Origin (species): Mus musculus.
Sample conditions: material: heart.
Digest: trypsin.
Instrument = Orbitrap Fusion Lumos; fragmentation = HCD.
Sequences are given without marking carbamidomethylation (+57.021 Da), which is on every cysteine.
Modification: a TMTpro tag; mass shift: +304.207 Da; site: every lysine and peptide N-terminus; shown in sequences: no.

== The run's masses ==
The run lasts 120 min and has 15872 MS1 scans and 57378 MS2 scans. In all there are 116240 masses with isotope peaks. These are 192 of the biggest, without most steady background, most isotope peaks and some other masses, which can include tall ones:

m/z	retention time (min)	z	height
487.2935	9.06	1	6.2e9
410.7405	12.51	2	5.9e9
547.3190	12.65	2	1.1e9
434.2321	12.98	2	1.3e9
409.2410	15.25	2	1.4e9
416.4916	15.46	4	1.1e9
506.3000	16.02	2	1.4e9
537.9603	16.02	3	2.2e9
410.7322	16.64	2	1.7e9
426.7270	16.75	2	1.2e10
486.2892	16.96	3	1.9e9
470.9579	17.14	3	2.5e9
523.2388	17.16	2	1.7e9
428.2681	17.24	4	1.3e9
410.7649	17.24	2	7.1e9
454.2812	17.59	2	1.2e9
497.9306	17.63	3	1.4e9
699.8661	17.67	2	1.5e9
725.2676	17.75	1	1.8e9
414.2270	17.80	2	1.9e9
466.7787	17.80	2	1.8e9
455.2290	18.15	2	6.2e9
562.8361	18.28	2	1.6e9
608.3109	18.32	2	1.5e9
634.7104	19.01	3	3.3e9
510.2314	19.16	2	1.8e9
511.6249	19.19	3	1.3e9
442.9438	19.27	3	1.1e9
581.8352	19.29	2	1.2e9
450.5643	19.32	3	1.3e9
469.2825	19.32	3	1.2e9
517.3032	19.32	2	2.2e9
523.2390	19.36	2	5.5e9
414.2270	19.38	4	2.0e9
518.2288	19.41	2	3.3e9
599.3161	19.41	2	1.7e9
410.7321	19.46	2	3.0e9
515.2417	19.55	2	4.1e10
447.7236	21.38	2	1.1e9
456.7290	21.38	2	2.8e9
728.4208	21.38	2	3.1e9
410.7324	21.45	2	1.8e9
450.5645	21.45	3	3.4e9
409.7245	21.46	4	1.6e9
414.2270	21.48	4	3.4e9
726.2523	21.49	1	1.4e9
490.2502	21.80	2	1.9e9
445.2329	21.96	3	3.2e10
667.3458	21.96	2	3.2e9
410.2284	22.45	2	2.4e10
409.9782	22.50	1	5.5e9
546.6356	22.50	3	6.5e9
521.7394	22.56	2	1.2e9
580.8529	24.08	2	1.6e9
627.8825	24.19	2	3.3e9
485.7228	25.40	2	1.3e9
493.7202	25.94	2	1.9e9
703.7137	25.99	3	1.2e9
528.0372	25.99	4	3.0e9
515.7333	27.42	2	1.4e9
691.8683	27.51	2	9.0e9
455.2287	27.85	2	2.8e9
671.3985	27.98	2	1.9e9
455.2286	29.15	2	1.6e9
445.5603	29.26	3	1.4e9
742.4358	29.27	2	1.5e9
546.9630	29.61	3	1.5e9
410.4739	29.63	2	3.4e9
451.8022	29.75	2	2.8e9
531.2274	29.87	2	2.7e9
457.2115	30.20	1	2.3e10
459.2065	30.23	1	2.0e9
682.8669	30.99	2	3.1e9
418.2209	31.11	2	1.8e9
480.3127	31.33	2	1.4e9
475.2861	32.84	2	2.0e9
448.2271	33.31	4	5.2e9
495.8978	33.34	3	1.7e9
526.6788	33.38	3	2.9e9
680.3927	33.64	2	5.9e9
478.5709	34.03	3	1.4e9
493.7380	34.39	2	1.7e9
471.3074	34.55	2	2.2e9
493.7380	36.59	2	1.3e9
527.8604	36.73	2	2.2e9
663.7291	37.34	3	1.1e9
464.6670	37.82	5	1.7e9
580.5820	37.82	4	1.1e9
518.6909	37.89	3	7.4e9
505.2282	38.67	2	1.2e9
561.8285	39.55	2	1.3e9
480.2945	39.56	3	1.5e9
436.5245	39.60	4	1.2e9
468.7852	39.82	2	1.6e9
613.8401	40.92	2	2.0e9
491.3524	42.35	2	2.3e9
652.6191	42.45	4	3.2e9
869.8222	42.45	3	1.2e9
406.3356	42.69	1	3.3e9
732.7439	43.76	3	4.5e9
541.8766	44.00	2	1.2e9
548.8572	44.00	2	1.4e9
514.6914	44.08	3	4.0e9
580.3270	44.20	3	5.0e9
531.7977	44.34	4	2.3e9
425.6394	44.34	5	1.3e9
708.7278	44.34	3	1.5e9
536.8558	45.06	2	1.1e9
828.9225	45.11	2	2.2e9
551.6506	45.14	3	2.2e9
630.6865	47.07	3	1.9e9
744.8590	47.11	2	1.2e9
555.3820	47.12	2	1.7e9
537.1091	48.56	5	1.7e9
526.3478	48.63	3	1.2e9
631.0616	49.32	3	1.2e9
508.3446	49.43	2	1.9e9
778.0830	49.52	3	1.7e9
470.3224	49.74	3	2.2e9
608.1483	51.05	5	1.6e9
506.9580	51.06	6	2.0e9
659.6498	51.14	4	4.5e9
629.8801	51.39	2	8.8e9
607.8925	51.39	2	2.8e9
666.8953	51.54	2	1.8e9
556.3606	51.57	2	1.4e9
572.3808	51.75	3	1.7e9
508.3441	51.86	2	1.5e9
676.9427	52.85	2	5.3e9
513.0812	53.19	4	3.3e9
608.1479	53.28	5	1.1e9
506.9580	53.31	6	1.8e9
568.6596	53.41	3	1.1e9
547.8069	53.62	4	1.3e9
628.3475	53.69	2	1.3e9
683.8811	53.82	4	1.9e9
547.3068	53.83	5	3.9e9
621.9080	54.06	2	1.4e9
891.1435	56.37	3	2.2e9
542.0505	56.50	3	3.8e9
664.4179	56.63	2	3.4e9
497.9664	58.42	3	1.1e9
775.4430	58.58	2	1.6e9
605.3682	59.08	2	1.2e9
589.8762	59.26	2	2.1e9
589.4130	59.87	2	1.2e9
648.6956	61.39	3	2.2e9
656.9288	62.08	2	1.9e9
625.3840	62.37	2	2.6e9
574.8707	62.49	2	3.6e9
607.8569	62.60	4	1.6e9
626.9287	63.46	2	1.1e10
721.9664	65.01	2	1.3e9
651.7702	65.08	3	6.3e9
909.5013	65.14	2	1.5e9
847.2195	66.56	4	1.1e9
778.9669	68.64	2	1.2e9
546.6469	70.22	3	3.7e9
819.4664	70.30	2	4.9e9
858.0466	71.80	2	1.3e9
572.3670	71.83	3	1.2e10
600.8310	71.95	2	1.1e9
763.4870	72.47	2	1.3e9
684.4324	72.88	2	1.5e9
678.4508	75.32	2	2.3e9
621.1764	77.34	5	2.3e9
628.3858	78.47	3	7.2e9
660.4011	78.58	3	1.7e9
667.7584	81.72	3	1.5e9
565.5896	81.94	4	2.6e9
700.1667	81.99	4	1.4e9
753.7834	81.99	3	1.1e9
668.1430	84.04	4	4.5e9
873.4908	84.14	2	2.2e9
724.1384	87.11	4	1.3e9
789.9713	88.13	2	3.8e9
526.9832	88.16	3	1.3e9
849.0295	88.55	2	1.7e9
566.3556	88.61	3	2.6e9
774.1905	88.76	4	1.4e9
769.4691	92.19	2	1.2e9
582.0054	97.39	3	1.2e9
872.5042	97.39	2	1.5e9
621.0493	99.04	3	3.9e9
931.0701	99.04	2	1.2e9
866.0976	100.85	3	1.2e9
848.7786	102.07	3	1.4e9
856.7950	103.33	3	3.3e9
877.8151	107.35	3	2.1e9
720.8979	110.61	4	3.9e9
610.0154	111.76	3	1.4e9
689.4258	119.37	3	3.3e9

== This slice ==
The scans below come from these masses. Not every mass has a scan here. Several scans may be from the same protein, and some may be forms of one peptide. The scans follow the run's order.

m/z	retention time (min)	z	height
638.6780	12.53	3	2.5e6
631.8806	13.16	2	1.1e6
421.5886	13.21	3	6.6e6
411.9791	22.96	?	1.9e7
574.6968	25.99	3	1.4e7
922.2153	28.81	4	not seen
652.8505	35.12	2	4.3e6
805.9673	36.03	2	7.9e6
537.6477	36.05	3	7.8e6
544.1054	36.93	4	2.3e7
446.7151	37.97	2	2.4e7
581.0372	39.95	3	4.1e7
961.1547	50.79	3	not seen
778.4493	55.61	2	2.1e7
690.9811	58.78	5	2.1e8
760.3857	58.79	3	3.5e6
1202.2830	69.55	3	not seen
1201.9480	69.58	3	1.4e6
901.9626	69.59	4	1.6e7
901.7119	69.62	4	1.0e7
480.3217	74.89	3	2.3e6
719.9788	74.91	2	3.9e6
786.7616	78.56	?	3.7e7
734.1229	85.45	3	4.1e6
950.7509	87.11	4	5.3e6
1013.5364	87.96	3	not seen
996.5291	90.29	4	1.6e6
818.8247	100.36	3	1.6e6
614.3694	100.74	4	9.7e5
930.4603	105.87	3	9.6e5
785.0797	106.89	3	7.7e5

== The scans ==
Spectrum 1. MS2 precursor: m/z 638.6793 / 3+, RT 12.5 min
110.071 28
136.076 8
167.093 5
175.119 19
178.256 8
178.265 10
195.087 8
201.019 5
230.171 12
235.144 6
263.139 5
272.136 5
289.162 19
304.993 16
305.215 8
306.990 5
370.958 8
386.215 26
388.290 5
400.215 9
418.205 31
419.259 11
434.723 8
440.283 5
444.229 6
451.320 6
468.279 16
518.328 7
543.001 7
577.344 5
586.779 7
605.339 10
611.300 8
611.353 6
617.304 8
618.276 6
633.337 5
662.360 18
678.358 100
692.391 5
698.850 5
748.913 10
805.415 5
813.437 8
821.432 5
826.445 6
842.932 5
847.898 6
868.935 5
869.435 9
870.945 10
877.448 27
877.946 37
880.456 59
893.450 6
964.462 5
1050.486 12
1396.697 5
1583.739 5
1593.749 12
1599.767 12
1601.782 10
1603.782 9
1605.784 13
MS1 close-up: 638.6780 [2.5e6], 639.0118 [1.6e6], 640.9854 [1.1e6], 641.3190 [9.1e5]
Peptide: NVSSEQKDENR
Probability: 99%
Alternatives: none close
Protein: MAP/microtubule affinity-regulating kinase 3 (Mark3, Q03141)
Fragment assignments: y1+ 175.12, y2-NH3+ 272.14, y2+ 289.16, intact tag 305.22, y3+ 418.21, b1+ 419.26, b2+ 518.33, b4+ 692.39, y9++ 698.85, b8++ 748.91, b9++ 813.44, b5+ 821.43, y9+ 1396.70

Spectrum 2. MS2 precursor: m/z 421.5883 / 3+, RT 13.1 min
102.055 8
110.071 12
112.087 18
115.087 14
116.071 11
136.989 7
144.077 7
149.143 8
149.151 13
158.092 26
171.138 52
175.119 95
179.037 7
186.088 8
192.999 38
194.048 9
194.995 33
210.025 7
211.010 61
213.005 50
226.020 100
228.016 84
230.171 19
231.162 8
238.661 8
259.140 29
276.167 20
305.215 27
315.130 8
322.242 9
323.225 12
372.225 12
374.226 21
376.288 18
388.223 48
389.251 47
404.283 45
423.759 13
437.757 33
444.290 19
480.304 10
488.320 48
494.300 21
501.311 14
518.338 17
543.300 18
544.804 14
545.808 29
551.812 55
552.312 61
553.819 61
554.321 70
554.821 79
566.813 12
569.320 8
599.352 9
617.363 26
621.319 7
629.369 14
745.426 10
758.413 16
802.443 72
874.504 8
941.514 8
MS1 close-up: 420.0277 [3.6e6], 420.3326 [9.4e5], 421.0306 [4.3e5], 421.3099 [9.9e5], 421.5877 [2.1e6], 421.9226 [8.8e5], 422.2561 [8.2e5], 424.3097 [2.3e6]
Peptide: RGQEVLTR
Probability: 99%
Alternatives: none close
Protein: Acyl-CoA dehydrogenase family member 11 (Acad11, Q80XL6)
Fragment assignments: imm. E 102.06, imm. R-NH3 112.09, y1-NH3+ 158.09, y1+ 175.12, b1++ 231.16, y2-NH3+ 259.14, y2+ 276.17, intact tag 305.22, internal-GQE 315.13, y3-NH3+ 372.23, b4++ 388.22, y3+ 389.25, b5++ 437.76, y4+ 488.32, b6++ 494.30, b2-NH3+ 501.31, b2+ 518.34, y5-H2O+ 599.35, y5+ 617.36, b3-NH3+ 629.37, y6+ 745.43, b4-NH3+ 758.41, y7+ 802.44, b5+ 874.50

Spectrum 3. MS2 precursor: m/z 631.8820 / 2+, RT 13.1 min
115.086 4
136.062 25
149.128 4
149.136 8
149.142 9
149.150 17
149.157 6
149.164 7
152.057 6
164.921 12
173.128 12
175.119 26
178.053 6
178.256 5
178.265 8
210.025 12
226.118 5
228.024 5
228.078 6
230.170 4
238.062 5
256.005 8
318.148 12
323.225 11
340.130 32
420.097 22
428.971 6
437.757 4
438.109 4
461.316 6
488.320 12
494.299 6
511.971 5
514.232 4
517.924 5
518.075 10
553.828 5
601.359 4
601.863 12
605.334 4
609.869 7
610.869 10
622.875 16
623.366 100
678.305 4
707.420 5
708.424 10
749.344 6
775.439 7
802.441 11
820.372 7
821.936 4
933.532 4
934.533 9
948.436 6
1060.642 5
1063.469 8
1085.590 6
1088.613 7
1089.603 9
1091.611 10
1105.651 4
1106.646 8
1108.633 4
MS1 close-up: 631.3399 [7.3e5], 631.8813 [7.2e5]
Same neutral mass as scan 2, at another charge and at about the same time. The peaks in common include scan 2's b5++, b6++, y1+, y4+ and y7+.
Peptide: RGQEVLTR
Probability: 95%
Alternatives: none close
Protein: Acyl-CoA dehydrogenase family member 11 (Acad11, Q80XL6)
Fragment assignments: y1+ 175.12, b5++ 437.76, b1+ 461.32, y4+ 488.32, b6++ 494.30, parent-H2O++ 622.88, parent-NH3++ 623.37, b4+ 775.44, y7+ 802.44

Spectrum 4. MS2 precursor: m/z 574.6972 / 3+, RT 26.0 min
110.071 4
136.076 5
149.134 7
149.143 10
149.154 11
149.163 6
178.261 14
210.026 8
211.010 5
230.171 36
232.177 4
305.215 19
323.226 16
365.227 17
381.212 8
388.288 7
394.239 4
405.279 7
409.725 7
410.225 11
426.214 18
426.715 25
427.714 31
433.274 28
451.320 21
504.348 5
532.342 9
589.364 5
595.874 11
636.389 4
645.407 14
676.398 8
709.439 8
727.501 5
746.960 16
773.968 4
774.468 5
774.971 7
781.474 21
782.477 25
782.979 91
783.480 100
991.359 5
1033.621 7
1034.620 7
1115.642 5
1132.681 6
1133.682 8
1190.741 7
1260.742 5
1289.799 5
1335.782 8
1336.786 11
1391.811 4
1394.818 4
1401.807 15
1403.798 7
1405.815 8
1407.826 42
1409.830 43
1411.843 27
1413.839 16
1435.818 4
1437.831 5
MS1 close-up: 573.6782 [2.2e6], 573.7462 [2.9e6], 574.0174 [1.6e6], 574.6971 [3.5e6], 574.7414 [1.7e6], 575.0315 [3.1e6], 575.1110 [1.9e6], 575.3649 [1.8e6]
Peptide: QVGSYKK
Probability: 90%
Alternatives: none close
Protein: Interleukin enhancer-binding factor 2 (Ilf2, Q9CXY6)
Fragment assignments: imm. Y 136.08, intact tag 305.22, a1+ 405.28, b1+ 433.27, y1+ 451.32, a2+ 504.35, b2+ 532.34, b3+ 589.36, y5++ 595.87, b6++ 636.39, y6++ 645.41, b4+ 676.40, y5+ 1190.74, y6+ 1289.80

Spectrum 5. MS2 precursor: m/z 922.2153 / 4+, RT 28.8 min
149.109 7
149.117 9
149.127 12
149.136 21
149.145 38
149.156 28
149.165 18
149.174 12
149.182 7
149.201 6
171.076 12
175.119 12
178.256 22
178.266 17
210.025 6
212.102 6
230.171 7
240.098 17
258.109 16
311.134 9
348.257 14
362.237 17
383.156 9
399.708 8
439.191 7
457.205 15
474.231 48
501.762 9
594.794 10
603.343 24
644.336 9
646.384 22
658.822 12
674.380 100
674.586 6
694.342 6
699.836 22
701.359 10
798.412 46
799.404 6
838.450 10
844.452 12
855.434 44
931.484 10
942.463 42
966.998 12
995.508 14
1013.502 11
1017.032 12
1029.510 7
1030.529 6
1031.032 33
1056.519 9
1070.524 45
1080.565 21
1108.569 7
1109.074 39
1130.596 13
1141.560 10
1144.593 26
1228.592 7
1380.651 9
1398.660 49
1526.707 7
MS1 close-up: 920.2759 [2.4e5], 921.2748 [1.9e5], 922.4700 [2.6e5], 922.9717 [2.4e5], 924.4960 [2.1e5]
Peptide: GPSGAP(+15.99)GP(+15.99)DGNKGEAGAVGAP(+15.99)GSAGASGPGGLP(+15.99)GER
Probability: 75%
Alternatives: another sequence or form 25%
Protein: Collagen alpha-2(I) chain (Col1a2, Q01149), if the peptide is right
Fragment assignments: internal-P(+15.99)G 171.08, y1+ 175.12, internal-GPG 212.10, internal-GEA-H2O 240.10, internal-GEA 258.11, b1+ 362.24, y8++ 399.71, y4-NH3+ 457.21, y4+ 474.23, b4+ 603.34, y6+ 644.34, a5+ 646.38, b5+ 674.38, y16++ 699.84, y7+ 701.36, y8+ 798.41, b12++ 838.45, b7+ 844.45, y9+ 855.43, b14++ 931.48, y10+ 942.46, b15++ 967.00, b16++ 995.51, y11+ 1013.50, b17++ 1031.03, y12+ 1070.52, b18++ 1080.57, b19++ 1109.07, y13+ 1141.56, b20++ 1144.59, y14+ 1228.59, y16-H2O+ 1380.65, y16+ 1398.66

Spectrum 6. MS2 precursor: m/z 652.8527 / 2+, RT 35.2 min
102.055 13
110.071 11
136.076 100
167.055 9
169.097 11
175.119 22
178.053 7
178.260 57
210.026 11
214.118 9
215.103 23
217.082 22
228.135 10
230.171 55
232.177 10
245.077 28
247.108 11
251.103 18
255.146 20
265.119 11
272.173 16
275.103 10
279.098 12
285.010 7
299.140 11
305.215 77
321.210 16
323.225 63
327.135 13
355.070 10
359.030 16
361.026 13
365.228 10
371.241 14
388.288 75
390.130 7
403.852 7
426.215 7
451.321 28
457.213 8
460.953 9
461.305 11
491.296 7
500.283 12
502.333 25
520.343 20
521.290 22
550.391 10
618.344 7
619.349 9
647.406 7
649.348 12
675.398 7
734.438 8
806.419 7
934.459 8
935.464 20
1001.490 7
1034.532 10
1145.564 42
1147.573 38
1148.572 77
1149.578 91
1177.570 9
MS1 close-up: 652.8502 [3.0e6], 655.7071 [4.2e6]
Peptide: WQGEEVPR
Probability: 90%
Alternatives: none close
Protein: LIM domain and actin-binding protein 1 (Lima1, Q9ERG0)
Fragment assignments: imm. E 102.06, y1+ 175.12, y2-NH3+ 255.15, y2+ 272.17, intact tag 305.22, y3+ 371.24, b1+ 491.30, y4+ 500.28, b2+ 619.35, b5+ 934.46

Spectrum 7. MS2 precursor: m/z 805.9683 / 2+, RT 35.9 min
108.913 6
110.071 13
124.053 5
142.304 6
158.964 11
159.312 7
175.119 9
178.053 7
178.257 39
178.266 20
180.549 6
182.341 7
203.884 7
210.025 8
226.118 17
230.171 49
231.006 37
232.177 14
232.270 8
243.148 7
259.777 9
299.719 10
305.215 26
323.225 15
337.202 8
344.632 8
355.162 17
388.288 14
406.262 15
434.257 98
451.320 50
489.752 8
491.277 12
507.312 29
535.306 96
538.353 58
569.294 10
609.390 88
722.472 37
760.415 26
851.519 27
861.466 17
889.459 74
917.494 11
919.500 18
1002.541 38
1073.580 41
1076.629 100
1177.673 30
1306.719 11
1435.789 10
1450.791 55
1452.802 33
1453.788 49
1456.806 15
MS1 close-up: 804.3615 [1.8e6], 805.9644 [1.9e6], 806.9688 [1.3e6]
Peptide: ETPQEIASK
Probability: 99%
Alternatives: none close
Protein: Sorbitol dehydrogenase (Sord, Q64442)
Fragment assignments: internal-PQ 226.12, intact tag 305.22, internal-PQE 355.16, a1+ 406.26, b1+ 434.26, y1+ 451.32, a2+ 507.31, b2+ 535.31, y2+ 538.35, y3+ 609.39, y4+ 722.47, b4+ 760.42, y5+ 851.52, a5+ 861.47, b5+ 889.46, b6+ 1002.54, b7+ 1073.58, y7+ 1076.63, y8+ 1177.67

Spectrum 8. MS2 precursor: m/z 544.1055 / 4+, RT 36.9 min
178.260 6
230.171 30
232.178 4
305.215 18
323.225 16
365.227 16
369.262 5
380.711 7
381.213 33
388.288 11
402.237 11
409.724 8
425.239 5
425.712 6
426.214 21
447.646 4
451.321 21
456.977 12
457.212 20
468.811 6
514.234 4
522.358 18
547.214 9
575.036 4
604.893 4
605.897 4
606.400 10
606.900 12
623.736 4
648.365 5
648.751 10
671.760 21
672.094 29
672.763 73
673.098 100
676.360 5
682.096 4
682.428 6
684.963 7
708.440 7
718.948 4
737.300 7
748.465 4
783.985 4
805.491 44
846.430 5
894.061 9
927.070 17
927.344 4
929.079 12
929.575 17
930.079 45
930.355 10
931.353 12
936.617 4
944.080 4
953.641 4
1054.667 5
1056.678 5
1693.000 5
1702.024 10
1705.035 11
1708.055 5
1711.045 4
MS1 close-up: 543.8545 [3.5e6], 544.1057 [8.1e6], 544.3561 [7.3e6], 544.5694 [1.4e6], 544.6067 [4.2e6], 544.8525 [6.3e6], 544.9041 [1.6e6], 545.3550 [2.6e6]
Peptide: KAQKPWAK
Probability: 99%
Alternatives: none close
Protein: Protein kinase C and casein kinase substrate in neurons protein 2 (Pacsin2, Q9WVE8) (or a close relative)
Fragment assignments: intact tag 305.22, b1++ 369.26, y1+ 451.32, b4+++ 456.98, b3++ 468.81, y2+ 522.36, b7+++ 575.04, b4++ 684.96, y3+ 708.44, y7++ 718.95, y4+ 805.49, b3+ 936.62

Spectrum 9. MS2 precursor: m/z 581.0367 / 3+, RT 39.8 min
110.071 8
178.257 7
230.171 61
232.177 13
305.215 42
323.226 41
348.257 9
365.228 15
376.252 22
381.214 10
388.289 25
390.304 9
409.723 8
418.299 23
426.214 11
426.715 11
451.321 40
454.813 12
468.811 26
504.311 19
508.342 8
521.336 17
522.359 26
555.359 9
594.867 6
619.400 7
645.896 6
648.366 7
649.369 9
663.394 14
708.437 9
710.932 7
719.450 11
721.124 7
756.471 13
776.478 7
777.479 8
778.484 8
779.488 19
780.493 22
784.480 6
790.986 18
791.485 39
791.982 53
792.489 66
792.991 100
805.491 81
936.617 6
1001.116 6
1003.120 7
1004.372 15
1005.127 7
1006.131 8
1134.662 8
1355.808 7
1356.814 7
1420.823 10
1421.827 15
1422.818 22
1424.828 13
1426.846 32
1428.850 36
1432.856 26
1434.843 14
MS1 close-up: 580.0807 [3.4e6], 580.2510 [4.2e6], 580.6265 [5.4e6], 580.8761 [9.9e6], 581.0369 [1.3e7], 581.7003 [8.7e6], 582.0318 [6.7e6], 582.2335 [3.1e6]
Against scan 8, this peptide measures about 432.30 Da lighter. Recurring here: scan 8's y1+, y2+, y3+ and y4+. Shifted by that mass, divided by the ion's charge: that scan's b3+ to 504.31 (b2+ here), b4++ to 468.81 (b3++ here).
Peptide: AQKPWAK
Probability: 99%
Alternatives: none close
Protein: Protein kinase C and casein kinase substrate in neurons protein 2 (Pacsin2, Q9WVE8) (or a close relative)
Fragment assignments: intact tag 305.22, a1+ 348.26, b1+ 376.25, y1+ 451.32, b3++ 468.81, b2+ 504.31, y2+ 522.36, y5++ 619.40, b6++ 645.90, y3+ 708.44, y4+ 805.49, b3+ 936.62

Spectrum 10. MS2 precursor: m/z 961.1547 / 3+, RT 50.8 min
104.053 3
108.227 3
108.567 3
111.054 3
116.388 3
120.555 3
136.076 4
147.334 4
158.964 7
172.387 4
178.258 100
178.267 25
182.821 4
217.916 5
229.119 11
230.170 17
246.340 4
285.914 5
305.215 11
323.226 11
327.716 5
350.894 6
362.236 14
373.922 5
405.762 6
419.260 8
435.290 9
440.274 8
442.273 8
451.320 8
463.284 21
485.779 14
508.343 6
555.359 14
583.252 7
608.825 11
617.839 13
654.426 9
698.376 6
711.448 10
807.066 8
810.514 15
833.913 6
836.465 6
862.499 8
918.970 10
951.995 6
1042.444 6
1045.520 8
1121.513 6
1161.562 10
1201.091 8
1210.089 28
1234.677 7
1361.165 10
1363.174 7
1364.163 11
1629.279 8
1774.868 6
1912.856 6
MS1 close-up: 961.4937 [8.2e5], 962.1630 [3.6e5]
Peptide: GTPPWSDGLTTDDSERPQEGK
Probability: 90%
Alternatives: none close
Protein: Rab-like protein 6 (Rabl6, Q5U3K5)
Fragment assignments: intact tag 305.22, b1+ 362.24, a2+ 435.29, y1+ 451.32, b2+ 463.28, y2+ 508.34, internal-PPWSD 583.25, y8++ 617.84, y19+++ 807.07, y12++ 833.91, y5+ 862.50, y14++ 918.97, b7+ 1045.52, y18++ 1161.56, y19-H2O++ 1201.09, y19++ 1210.09, y8+ 1234.68

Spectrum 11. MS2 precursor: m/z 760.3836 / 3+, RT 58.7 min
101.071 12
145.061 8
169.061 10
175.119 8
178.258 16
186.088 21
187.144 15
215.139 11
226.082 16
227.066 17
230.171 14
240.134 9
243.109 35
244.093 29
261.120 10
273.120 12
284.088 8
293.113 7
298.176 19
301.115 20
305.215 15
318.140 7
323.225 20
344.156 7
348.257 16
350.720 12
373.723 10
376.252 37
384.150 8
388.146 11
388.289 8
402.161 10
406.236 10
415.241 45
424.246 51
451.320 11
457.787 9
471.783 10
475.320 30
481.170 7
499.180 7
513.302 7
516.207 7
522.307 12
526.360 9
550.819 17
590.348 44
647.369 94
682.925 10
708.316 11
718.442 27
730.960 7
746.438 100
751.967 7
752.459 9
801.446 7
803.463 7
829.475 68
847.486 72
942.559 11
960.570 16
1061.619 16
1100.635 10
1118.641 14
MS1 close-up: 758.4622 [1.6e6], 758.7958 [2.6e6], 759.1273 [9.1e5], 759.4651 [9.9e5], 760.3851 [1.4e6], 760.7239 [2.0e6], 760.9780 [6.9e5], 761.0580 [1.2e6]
Peptide: AVDGVTLTGINQTGDQSGQN
Probability: 99%
Alternatives: none close
Protein: Protein kinase C and casein kinase substrate in neurons protein 2 (Pacsin2, Q9WVE8)
Fragment assignments: imm. Q 101.07, internal-SG 145.06, internal-GQ 186.09, internal-TL-CO 187.14, internal-TL 215.14, y2-H2O+ 243.11, y2-NH3+ 244.09, y2+ 261.12, internal-QSG 273.12, y3-NH3+ 301.12, intact tag 305.22, y3+ 318.14, internal-NQT 344.16, a1+ 348.26, b1+ 376.25, y4-NH3+ 388.15, internal-QTGD 402.16, b2+ 475.32, y5-NH3+ 516.21, b3+ 590.35, b4+ 647.37, a5+ 718.44, b5+ 746.44, b6-H2O+ 829.48, b6+ 847.49, b7-H2O+ 942.56, b7+ 960.57, b8+ 1061.62, b9-H2O+ 1100.64, b9+ 1118.64

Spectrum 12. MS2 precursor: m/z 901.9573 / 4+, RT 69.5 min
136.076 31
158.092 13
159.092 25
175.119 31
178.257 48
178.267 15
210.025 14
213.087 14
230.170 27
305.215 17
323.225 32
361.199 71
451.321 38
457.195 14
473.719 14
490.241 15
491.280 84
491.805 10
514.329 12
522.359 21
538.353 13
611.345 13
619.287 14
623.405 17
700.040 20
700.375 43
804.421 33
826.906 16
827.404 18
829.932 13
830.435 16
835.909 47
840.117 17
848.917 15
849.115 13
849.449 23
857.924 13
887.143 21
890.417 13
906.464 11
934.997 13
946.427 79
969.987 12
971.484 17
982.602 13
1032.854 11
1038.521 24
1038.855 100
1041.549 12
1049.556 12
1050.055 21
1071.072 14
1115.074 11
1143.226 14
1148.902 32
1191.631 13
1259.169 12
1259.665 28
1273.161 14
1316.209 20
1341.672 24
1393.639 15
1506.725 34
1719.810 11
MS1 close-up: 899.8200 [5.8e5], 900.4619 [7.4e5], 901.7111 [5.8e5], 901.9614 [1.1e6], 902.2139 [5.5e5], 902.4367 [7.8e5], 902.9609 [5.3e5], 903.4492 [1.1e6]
Peptide: ADFREPNAQVSRPIPDIGGGYIPTEEEWR with an M+1 precursor
Probability: 25%
Alternatives: ADFREPN(+0.98)AQVSRPIPDIGGGYIPTEEEWR 10%; another sequence or form 65%
Protein: OCIA domain-containing protein 1 (Ociad1, Q9CRD0), if the peptide is right
Fragment assignments for the first candidate: imm. Y 136.08, y1-NH3+ 158.09, imm. W 159.09, y1+ 175.12, internal-PD 213.09, intact tag 305.22, y2+ 361.20, internal-PTEE 457.20, y7++ 473.72, y3+ 490.24, b2+ 491.28, y4+ 619.29, b16+++ 700.04, b16+++ 13C 700.38, b12-NH3++ 829.93, b12-NH3++ 13C 830.44, b21+++ 849.12, b21+++ 13C 849.45, b5-NH3+ 906.46, b14-NH3++ 935.00, y7+ 946.43, y27+++ 1038.52, y27+++ 13C 1038.86, b16++ 1049.56, b16++ 13C 1050.06, b20++ 1191.63, b21++ 1273.16, y12+ 1393.64, y13+ 1506.73

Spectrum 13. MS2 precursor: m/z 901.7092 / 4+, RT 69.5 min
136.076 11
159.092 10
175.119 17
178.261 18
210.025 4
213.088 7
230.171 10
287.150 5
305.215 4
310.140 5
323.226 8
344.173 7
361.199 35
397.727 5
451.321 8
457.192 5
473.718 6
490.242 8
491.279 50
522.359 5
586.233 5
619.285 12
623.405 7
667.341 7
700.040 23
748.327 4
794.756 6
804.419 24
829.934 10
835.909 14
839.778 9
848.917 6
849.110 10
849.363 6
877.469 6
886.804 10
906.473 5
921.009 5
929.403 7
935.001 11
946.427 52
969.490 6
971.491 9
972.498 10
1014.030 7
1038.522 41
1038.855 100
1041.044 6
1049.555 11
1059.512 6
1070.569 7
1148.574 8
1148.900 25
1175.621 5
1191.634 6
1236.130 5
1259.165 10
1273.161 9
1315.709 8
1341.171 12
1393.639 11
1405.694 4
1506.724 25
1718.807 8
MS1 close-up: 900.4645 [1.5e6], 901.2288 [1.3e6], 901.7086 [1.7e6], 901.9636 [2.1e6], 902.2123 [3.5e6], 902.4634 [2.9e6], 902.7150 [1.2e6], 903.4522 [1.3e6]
Peptide: ADFREPNAQVSRPIPDIGGGYIPTEEEWR
Probability: 99%
Alternatives: none close
Protein: OCIA domain-containing protein 1 (Ociad1, Q9CRD0)
Fragment assignments: imm. Y 136.08, imm. W 159.09, y1+ 175.12, internal-PD 213.09, intact tag 305.22, y2-NH3+ 344.17, y2+ 361.20, b4++ 397.73, internal-PTEE 457.19, y7++ 473.72, y3+ 490.24, b2+ 491.28, internal-PTEEE 586.23, y4+ 619.29, b9++ 667.34, b16+++ 700.04, y5+ 748.33, b20+++ 794.76, b12-NH3++ 829.93, b21+++ 849.11, b22+++ 886.80, b5-NH3+ 906.47, y7-NH3+ 929.40, b14-NH3++ 935.00, y7+ 946.43, y27+++ 1038.52, y27+++ 13C 1038.86, b16-NH3++ 1041.04, b16++ 1049.56, y8+ 1059.51, b20++ 1191.63, b21++ 1273.16, y24++ 1341.17, y12+ 1393.64, y25++ 1405.69, y13+ 1506.72, y15+ 1718.81

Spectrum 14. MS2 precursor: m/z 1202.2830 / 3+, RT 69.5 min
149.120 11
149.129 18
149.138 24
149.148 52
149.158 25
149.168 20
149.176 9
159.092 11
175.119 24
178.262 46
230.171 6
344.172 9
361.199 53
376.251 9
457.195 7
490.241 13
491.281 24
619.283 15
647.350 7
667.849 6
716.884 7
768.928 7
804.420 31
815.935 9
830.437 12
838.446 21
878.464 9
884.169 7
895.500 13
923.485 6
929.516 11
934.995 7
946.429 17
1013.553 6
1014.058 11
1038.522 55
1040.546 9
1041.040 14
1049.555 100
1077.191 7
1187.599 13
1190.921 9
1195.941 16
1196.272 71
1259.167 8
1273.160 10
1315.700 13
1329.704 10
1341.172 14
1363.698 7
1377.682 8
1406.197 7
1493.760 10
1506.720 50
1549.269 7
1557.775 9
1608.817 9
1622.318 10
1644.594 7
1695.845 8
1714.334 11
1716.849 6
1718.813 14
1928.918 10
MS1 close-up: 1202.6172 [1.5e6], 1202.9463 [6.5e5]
Peptide: ADFREPNAQVSRPIPDIGGGYIPTEEEWR with an M+1 precursor
Probability: 90%
Alternatives: none close
Protein: OCIA domain-containing protein 1 (Ociad1, Q9CRD0)
Fragment assignments: imm. W 159.09, y1+ 175.12, y2-NH3+ 344.17, y2+ 361.20, b1+ 376.25, internal-PTEE 457.20, y3+ 490.24, b2+ 491.28, y4+ 619.28, b10++ 716.88, b12++ 838.45, b13-NH3++ 878.46, a5+ 895.50, b5+ 923.49, b14-NH3++ 935.00, y7+ 946.43, y27+++ 1038.52, b16-H2O++ 1040.55, b16-NH3++ 1041.04, b16++ 1049.56, parent-H2O+++ 1195.94, parent-NH3+++ 1196.27, b21++ 1273.16, b22++ 1329.70, y24++ 1341.17, y13+ 1506.72, b26-NH3++ 1549.27, b27++ 1622.32, y15+ 1718.81

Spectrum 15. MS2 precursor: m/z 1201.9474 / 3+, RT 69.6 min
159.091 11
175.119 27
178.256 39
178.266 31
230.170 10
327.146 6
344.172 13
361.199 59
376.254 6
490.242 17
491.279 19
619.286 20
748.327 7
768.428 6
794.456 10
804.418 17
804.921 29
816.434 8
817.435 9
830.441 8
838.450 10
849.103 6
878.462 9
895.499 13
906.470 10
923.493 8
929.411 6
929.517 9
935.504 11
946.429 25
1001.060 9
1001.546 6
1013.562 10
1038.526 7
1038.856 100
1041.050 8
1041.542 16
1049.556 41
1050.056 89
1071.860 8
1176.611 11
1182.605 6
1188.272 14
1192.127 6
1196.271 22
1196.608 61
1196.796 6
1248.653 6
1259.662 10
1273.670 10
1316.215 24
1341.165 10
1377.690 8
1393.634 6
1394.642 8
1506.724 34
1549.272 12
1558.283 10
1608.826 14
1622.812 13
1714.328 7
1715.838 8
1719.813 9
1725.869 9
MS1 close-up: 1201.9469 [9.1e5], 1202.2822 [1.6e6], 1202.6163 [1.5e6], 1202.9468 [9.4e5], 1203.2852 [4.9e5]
The same neutral mass as scan 13, at another charge and at about the same time. The peaks in common include scan 13's y3+, y4+, y5+, y7+, y12+, y13+, y24++ and y27+++.
Peptide: ADFREPNAQVSRPIPDIGGGYIPTEEEWR
Probability: 90%
Alternatives: none close
Protein: OCIA domain-containing protein 1 (Ociad1, Q9CRD0)
Fragment assignments: imm. W 159.09, y1+ 175.12, y2-NH3+ 344.17, y2+ 361.20, b1+ 376.25, y3+ 490.24, b2+ 491.28, y4+ 619.29, y5+ 748.33, b4+ 794.46, b12++ 838.45, b13-NH3++ 878.46, a5+ 895.50, b5-NH3+ 906.47, b5+ 923.49, y7+ 946.43, y27+++ 1038.53, b16-NH3++ 1041.05, b16++ 1049.56, b16++ 13C 1050.06, parent-NH3+++ 1196.27, parent-NH3+++ 13C 1196.61, y24++ 1341.17, y12+ 1393.63, y12+ 13C 1394.64, y13+ 1506.72, b26-NH3++ 1549.27

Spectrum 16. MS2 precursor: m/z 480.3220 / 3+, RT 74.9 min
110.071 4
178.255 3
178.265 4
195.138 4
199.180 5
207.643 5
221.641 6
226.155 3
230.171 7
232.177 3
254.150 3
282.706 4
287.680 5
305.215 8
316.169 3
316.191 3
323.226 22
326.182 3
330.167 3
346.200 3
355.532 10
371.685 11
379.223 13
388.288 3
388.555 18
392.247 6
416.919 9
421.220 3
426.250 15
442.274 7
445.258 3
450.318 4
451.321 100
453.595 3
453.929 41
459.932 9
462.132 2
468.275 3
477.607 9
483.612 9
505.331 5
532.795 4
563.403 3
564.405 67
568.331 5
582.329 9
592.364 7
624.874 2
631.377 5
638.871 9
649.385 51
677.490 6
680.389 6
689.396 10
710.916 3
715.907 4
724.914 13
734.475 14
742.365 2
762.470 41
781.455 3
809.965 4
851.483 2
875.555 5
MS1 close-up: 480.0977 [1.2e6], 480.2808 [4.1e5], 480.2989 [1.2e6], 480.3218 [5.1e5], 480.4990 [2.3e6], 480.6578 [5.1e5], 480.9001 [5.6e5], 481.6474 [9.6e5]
Peptide: SLSGLILK
Probability: 95%
Alternatives: none close
Protein: Transportin-1 (Tnpo1, Q8BFY9) (or a close relative)
Fragment assignments: y2++ 282.71, intact tag 305.22, b1+ 392.25, y1+ 451.32, b2+ 505.33, y2+ 564.41, b3+ 592.36, b4-H2O+ 631.38, b4+ 649.39, y3+ 677.49, a5+ 734.48, b5+ 762.47, b6+ 875.56

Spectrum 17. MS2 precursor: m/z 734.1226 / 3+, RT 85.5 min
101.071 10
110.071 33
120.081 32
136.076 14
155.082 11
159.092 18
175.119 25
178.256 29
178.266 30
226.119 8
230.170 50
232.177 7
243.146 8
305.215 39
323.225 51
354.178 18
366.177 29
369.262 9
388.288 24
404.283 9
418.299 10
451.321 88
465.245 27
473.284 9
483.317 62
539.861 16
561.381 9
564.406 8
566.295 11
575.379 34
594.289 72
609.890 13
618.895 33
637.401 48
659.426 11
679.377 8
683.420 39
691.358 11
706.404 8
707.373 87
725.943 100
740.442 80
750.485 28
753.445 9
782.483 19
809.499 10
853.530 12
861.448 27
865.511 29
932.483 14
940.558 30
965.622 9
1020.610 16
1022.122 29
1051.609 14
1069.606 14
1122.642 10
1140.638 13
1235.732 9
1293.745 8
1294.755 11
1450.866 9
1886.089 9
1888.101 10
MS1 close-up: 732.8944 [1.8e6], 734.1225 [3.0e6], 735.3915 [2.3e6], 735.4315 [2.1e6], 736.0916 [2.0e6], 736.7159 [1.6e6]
Peptide: KLDLASVDLWK
Probability: 99%
Alternatives: none close
Protein: Cerebral dopamine neurotrophic factor (Cdnf, Q8CC36)
Fragment assignments: imm. W 159.09, intact tag 305.22, b1++ 369.26, y1+ 451.32, b3++ 483.32, b4++ 539.86, b5++ 575.38, b6-H2O++ 609.89, b6++ 618.90, y2+ 637.40, b7-H2O++ 659.43, b8++ 725.94, y3+ 750.49, b9++ 782.48, y4+ 865.51, b3+ 965.62, y6+ 1051.61, y7+ 1122.64, y8+ 1235.73, b8+ 1450.87

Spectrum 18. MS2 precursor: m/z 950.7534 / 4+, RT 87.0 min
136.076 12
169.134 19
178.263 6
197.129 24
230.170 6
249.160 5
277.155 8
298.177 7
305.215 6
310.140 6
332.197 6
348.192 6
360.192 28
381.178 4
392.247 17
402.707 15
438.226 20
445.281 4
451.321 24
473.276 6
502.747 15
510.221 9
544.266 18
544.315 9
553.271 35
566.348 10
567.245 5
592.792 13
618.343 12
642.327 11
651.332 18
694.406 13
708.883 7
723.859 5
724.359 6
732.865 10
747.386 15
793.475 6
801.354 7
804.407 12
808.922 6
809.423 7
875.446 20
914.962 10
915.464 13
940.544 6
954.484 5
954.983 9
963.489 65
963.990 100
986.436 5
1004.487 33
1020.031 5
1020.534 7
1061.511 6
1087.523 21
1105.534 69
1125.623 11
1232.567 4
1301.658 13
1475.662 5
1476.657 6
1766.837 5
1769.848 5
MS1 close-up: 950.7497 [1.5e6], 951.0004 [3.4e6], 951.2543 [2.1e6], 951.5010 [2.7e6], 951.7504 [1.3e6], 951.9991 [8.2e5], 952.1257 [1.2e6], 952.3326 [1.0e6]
Peptide: SPEEGAETPVYLALLPPDAEGPHGQFVQDK
Probability: 99%
Alternatives: none close
Protein: Carbonyl reductase [NADPH] 1 (Cbr1, P48758)
Fragment assignments: imm. Y 136.08, internal-PV-CO 169.13, internal-PV 197.13, internal-YL-CO 249.16, internal-YL 277.16, internal-TPV 298.18, intact tag 305.22, internal-PPD 310.14, internal-YLA 348.19, internal-PVY 360.19, internal-PPDA 381.18, b1+ 392.25, y1+ 451.32, internal-PVYL 473.28, internal-PPDAE 510.22, internal-PVYLA 544.32, y2+ 566.35, internal-PPDAEG 567.25, b3+ 618.34, y3+ 694.41, y10++ 708.88, b4+ 747.39, y4+ 793.48, b5+ 804.41, y12++ 808.92, y12++ 13C 809.42, b6+ 875.45, y14++ 914.96, y14++ 13C 915.46, y5+ 940.54, y15-H2O++ 954.48, y15-NH3++ 954.98, y15++ 963.49, y15++ 13C 963.99, b7+ 1004.49, y16++ 1020.03, y16++ 13C 1020.53, b8-H2O+ 1087.52, b8+ 1105.53, y7+ 1125.62, b10+ 1301.66

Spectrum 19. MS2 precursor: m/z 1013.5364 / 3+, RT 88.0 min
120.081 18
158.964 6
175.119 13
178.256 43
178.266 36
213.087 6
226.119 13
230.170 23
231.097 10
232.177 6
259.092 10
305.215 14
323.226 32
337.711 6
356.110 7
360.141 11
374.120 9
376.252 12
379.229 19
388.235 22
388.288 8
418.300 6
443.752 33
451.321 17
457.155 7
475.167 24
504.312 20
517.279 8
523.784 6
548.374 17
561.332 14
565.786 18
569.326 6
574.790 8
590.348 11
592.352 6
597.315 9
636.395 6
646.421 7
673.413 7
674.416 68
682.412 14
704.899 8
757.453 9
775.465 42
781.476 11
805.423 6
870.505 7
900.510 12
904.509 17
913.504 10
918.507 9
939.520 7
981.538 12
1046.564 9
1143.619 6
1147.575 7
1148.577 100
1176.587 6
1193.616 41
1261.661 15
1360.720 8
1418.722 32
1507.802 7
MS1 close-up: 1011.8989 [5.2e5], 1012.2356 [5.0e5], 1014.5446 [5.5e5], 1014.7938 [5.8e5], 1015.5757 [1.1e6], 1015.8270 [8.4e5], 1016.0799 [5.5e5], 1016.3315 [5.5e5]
Peptide: AQGLTEEDIVFLPQPDKCIQE
Probability: 99%
Alternatives: none close
Protein: Prostaglandin-H2 D-isomerase (Ptgds, O09114)
Fragment assignments: imm. F 120.08, internal-PD 213.09, internal-PQ 226.12, internal-TE 231.10, y2-NH3+ 259.09, intact tag 305.22, internal-EED-H2O 356.11, internal-TEE 360.14, internal-EED 374.12, b1+ 376.25, internal-TEED 475.17, b2+ 504.31, b3+ 561.33, y7++ 597.32, a4+ 646.42, b4+ 674.42, b5-H2O+ 757.45, b5+ 775.47, internal-PDKC 805.42, internal-PQPDK 870.51, b6+ 904.51, internal-PDKCI 918.51, y5+ 981.54, internal-PDKCIQ 1046.56, b8+ 1148.58, y7-NH3+ 1176.59, y7+ 1193.62, b9+ 1261.66, b10+ 1360.72, y9+ 1418.72, b11+ 1507.80

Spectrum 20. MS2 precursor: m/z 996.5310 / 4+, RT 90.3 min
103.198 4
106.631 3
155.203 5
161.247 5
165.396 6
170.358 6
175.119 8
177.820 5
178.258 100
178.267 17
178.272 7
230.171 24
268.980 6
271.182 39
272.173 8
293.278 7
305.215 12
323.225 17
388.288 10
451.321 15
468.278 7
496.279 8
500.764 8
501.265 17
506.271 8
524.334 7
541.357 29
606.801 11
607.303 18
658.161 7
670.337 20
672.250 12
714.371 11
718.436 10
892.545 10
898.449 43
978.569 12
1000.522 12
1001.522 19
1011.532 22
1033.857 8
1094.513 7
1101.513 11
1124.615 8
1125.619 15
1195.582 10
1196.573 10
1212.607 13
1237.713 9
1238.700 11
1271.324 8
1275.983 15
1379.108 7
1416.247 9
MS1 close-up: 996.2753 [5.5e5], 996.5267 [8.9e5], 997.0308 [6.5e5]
Peptide: YSDIDIILLKGDVEEDETIPDSEQDIRPR with an M+1 precursor
Probability: 90%
Alternatives: none close
Protein: Transportin-1 (Tnpo1, Q8BFY9)
Fragment assignments: y1+ 175.12, y4++ 271.18, y2+ 272.17, intact tag 305.22, b1+ 468.28, y8++ 500.76, y8++ 13C 501.27, y4-NH3+ 524.33, y4+ 541.36, y10++ 606.80, y10++ 13C 607.30, b3+ 670.34, internal-PDSEQD 672.25, b5+ 898.45, y8+ 1000.52, y8+ 13C 1001.52, b6+ 1011.53, b7+ 1124.62, b7+ 13C 1125.62, y10-NH3+ 1195.58, y10+ 1212.61, b8+ 1237.71

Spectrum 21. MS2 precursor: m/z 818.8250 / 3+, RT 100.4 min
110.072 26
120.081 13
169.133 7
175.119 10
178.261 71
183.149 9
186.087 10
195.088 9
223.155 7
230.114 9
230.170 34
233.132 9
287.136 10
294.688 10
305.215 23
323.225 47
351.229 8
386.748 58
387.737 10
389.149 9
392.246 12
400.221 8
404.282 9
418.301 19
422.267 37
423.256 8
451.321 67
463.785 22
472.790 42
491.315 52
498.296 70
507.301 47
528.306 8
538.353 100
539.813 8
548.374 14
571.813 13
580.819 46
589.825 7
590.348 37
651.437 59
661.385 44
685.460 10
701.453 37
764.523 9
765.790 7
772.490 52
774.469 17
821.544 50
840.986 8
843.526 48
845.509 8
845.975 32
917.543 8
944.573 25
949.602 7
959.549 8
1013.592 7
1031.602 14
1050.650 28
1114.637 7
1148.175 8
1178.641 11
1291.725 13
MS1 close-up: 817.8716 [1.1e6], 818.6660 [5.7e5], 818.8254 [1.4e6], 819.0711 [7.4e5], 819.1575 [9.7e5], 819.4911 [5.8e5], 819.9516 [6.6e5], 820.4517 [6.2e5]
Peptide: SVPLAATSM(+15.99)LITQGLISK
Probability: 99%
Alternatives: none close
Protein: OCIA domain-containing protein 1 (Ociad1, Q9CRD0)
Fragment assignments: internal-TQG 287.14, intact tag 305.22, b1+ 392.25, internal-ITQG 400.22, y1+ 451.32, b2+ 491.32, y2+ 538.35, y3+ 651.44, b4+ 701.45, y4+ 764.52, b5+ 772.49, y5+ 821.54, b6+ 843.53, b7+ 944.57, y6+ 949.60, b8-H2O+ 1013.59, b8+ 1031.60, y7+ 1050.65, b9-CH4SO+ 1114.64, b9+ 1178.64, b10+ 1291.73

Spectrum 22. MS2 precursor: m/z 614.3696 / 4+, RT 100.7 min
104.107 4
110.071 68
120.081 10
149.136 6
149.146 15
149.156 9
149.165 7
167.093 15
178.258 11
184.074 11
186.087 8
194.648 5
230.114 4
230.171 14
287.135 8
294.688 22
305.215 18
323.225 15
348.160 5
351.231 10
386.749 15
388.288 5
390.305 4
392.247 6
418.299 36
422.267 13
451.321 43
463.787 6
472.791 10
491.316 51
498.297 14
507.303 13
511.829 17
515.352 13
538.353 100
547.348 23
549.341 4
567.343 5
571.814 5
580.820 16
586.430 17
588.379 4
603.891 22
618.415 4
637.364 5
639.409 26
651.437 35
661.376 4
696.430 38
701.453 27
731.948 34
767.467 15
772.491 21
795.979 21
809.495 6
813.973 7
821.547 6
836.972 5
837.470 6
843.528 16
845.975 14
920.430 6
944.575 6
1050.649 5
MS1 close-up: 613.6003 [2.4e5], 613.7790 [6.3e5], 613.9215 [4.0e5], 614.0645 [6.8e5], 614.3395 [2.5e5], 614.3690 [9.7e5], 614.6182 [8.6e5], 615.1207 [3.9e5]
The same neutral mass as scan 21, in a different charge state and at about the same time. The peaks in common include that scan's b5+, b6+, b7+, y1+, y2+, y3+, y5+ and y7+.
Peptide: SVPLAATSM(+15.99)LITQGLISK
Probability: 99%
Alternatives: none close
Protein: OCIA domain-containing protein 1 (Ociad1, Q9CRD0)
Fragment assignments: internal-TQG 287.14, intact tag 305.22, internal-SM(+15.99)L 348.16, b1+ 392.25, y1+ 451.32, b2+ 491.32, y2+ 538.35, y3+ 651.44, b4+ 701.45, b5+ 772.49, y5+ 821.55, b6+ 843.53, b7+ 944.58, y7+ 1050.65

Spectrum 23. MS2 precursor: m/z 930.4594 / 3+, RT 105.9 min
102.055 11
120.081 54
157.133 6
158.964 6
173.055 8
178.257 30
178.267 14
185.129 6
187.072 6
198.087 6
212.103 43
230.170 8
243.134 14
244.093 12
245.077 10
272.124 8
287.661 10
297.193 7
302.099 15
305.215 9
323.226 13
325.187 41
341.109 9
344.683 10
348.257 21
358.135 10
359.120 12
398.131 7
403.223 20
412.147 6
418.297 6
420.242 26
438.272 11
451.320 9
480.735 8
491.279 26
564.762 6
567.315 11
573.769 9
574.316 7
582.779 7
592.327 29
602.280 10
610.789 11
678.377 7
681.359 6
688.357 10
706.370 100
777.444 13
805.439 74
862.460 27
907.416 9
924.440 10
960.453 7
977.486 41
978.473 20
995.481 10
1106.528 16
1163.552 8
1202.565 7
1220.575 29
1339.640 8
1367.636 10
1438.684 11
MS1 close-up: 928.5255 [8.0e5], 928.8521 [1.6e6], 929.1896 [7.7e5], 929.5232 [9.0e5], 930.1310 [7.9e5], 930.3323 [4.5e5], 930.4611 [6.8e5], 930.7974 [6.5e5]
Peptide: no peptide assigned

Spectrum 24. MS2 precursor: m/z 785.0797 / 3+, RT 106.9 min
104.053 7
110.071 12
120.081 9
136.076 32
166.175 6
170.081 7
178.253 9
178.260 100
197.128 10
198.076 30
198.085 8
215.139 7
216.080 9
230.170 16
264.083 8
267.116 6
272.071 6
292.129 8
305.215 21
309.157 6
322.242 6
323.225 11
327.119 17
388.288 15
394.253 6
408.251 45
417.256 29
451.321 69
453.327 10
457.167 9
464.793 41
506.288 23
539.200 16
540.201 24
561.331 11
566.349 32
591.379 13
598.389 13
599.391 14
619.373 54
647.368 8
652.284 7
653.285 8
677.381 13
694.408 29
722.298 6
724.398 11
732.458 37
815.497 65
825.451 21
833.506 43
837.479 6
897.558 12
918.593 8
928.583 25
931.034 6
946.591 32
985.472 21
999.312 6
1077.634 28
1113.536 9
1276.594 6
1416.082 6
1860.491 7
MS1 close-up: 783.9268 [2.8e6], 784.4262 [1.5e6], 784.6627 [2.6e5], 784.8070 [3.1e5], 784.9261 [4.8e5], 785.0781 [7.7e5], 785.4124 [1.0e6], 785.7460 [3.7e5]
Peptide: SNILTLMYQCMQDK
Probability: 99%
Alternatives: none close
Protein: Transportin-1 (Tnpo1, Q8BFY9)
Fragment assignments: imm. M 104.05, imm. Y 136.08, internal-LT-H2O 197.13, internal-LT 215.14, internal-YQ 292.13, intact tag 305.22, y1+ 451.32, b2+ 506.29, y2+ 566.35, a3+ 591.38, b3+ 619.37, y3-NH3+ 677.38, y3+ 694.41, b4+ 732.46, b5-H2O+ 815.50, y4+ 825.45, b5+ 833.51, a6+ 918.59, b6-H2O+ 928.58, b6+ 946.59, y5+ 985.47, b7+ 1077.63, y6+ 1113.54, y7+ 1276.59

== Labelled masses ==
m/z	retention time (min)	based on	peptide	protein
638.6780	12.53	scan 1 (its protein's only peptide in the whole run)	NVSSEQKDENR	Mark3 (rests on one peptide)
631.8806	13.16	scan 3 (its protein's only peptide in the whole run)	RGQEVLTR	Acad11 (rests on one peptide)
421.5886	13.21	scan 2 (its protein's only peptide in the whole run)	RGQEVLTR	Acad11 (rests on one peptide)
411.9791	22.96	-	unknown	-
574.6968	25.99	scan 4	QVGSYKK	Ilf2
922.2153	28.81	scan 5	GPSGAP(+15.99)GP(+15.99)DGNKGEAGAVGAP(+15.99)GSAGASGPGGLP(+15.99)GER (uncertain)	Col1a2, if the peptide is right
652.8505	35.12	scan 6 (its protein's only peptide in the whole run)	WQGEEVPR	Lima1 (rests on one peptide)
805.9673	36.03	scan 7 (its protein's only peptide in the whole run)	ETPQEIASK	Sord (rests on one peptide)
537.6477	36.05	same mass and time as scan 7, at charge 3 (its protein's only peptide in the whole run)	ETPQEIASK	Sord (rests on one peptide)
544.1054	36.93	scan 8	KAQKPWAK	Pacsin2 (or a close relative)
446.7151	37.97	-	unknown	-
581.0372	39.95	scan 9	AQKPWAK	Pacsin2 (or a close relative)
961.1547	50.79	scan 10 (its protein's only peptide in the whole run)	GTPPWSDGLTTDDSERPQEGK	Rabl6 (rests on one peptide)
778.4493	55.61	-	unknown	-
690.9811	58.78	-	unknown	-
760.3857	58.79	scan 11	AVDGVTLTGINQTGDQSGQN	Pacsin2
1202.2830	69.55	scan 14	ADFREPNAQVSRPIPDIGGGYIPTEEEWR with an M+1 precursor	Ociad1
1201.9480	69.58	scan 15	ADFREPNAQVSRPIPDIGGGYIPTEEEWR	Ociad1
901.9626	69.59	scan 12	ADFREPNAQVSRPIPDIGGGYIPTEEEWR with an M+1 precursor (only a guess)	Ociad1, if the peptide is right
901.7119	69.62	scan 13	ADFREPNAQVSRPIPDIGGGYIPTEEEWR	Ociad1
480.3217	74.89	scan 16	SLSGLILK	Tnpo1 (or a close relative)
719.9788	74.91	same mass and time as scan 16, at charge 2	SLSGLILK	Tnpo1 (or a close relative)
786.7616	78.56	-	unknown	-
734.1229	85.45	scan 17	KLDLASVDLWK	Cdnf
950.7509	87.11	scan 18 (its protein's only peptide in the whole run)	SPEEGAETPVYLALLPPDAEGPHGQFVQDK	Cbr1 (rests on one peptide)
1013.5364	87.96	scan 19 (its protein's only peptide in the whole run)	AQGLTEEDIVFLPQPDKCIQE	Ptgds (rests on one peptide)
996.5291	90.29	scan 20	YSDIDIILLKGDVEEDETIPDSEQDIRPR with an M+1 precursor	Tnpo1
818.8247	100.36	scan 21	SVPLAATSM(+15.99)LITQGLISK	Ociad1
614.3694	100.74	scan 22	SVPLAATSM(+15.99)LITQGLISK	Ociad1
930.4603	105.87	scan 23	unknown	-
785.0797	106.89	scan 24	SNILTLMYQCMQDK	Tnpo1

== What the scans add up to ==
- Scans 8, 9 and 11: 3 peptides of Protein kinase C and casein kinase substrate in neurons protein 2 (Pacsin2, Q9WVE8). These scans cover residues 140-147 and 320-339 of its 486 residues. 2 of the peptides could also come from a close relative.
- Scans 13, 14, 15, 21 and 22: 2 peptides of OCIA domain-containing protein 1 (Ociad1, Q9CRD0). These scans cover residues 5-33 and 47-64 of its 247 residues. Scan 12 may belong here too.
- Scans 16, 20 and 24: 3 peptides of Transportin-1 (Tnpo1, Q8BFY9). These scans cover residues 74-81, 318-346 and 674-687 of its 898 residues. 1 of the peptides could also come from a close relative.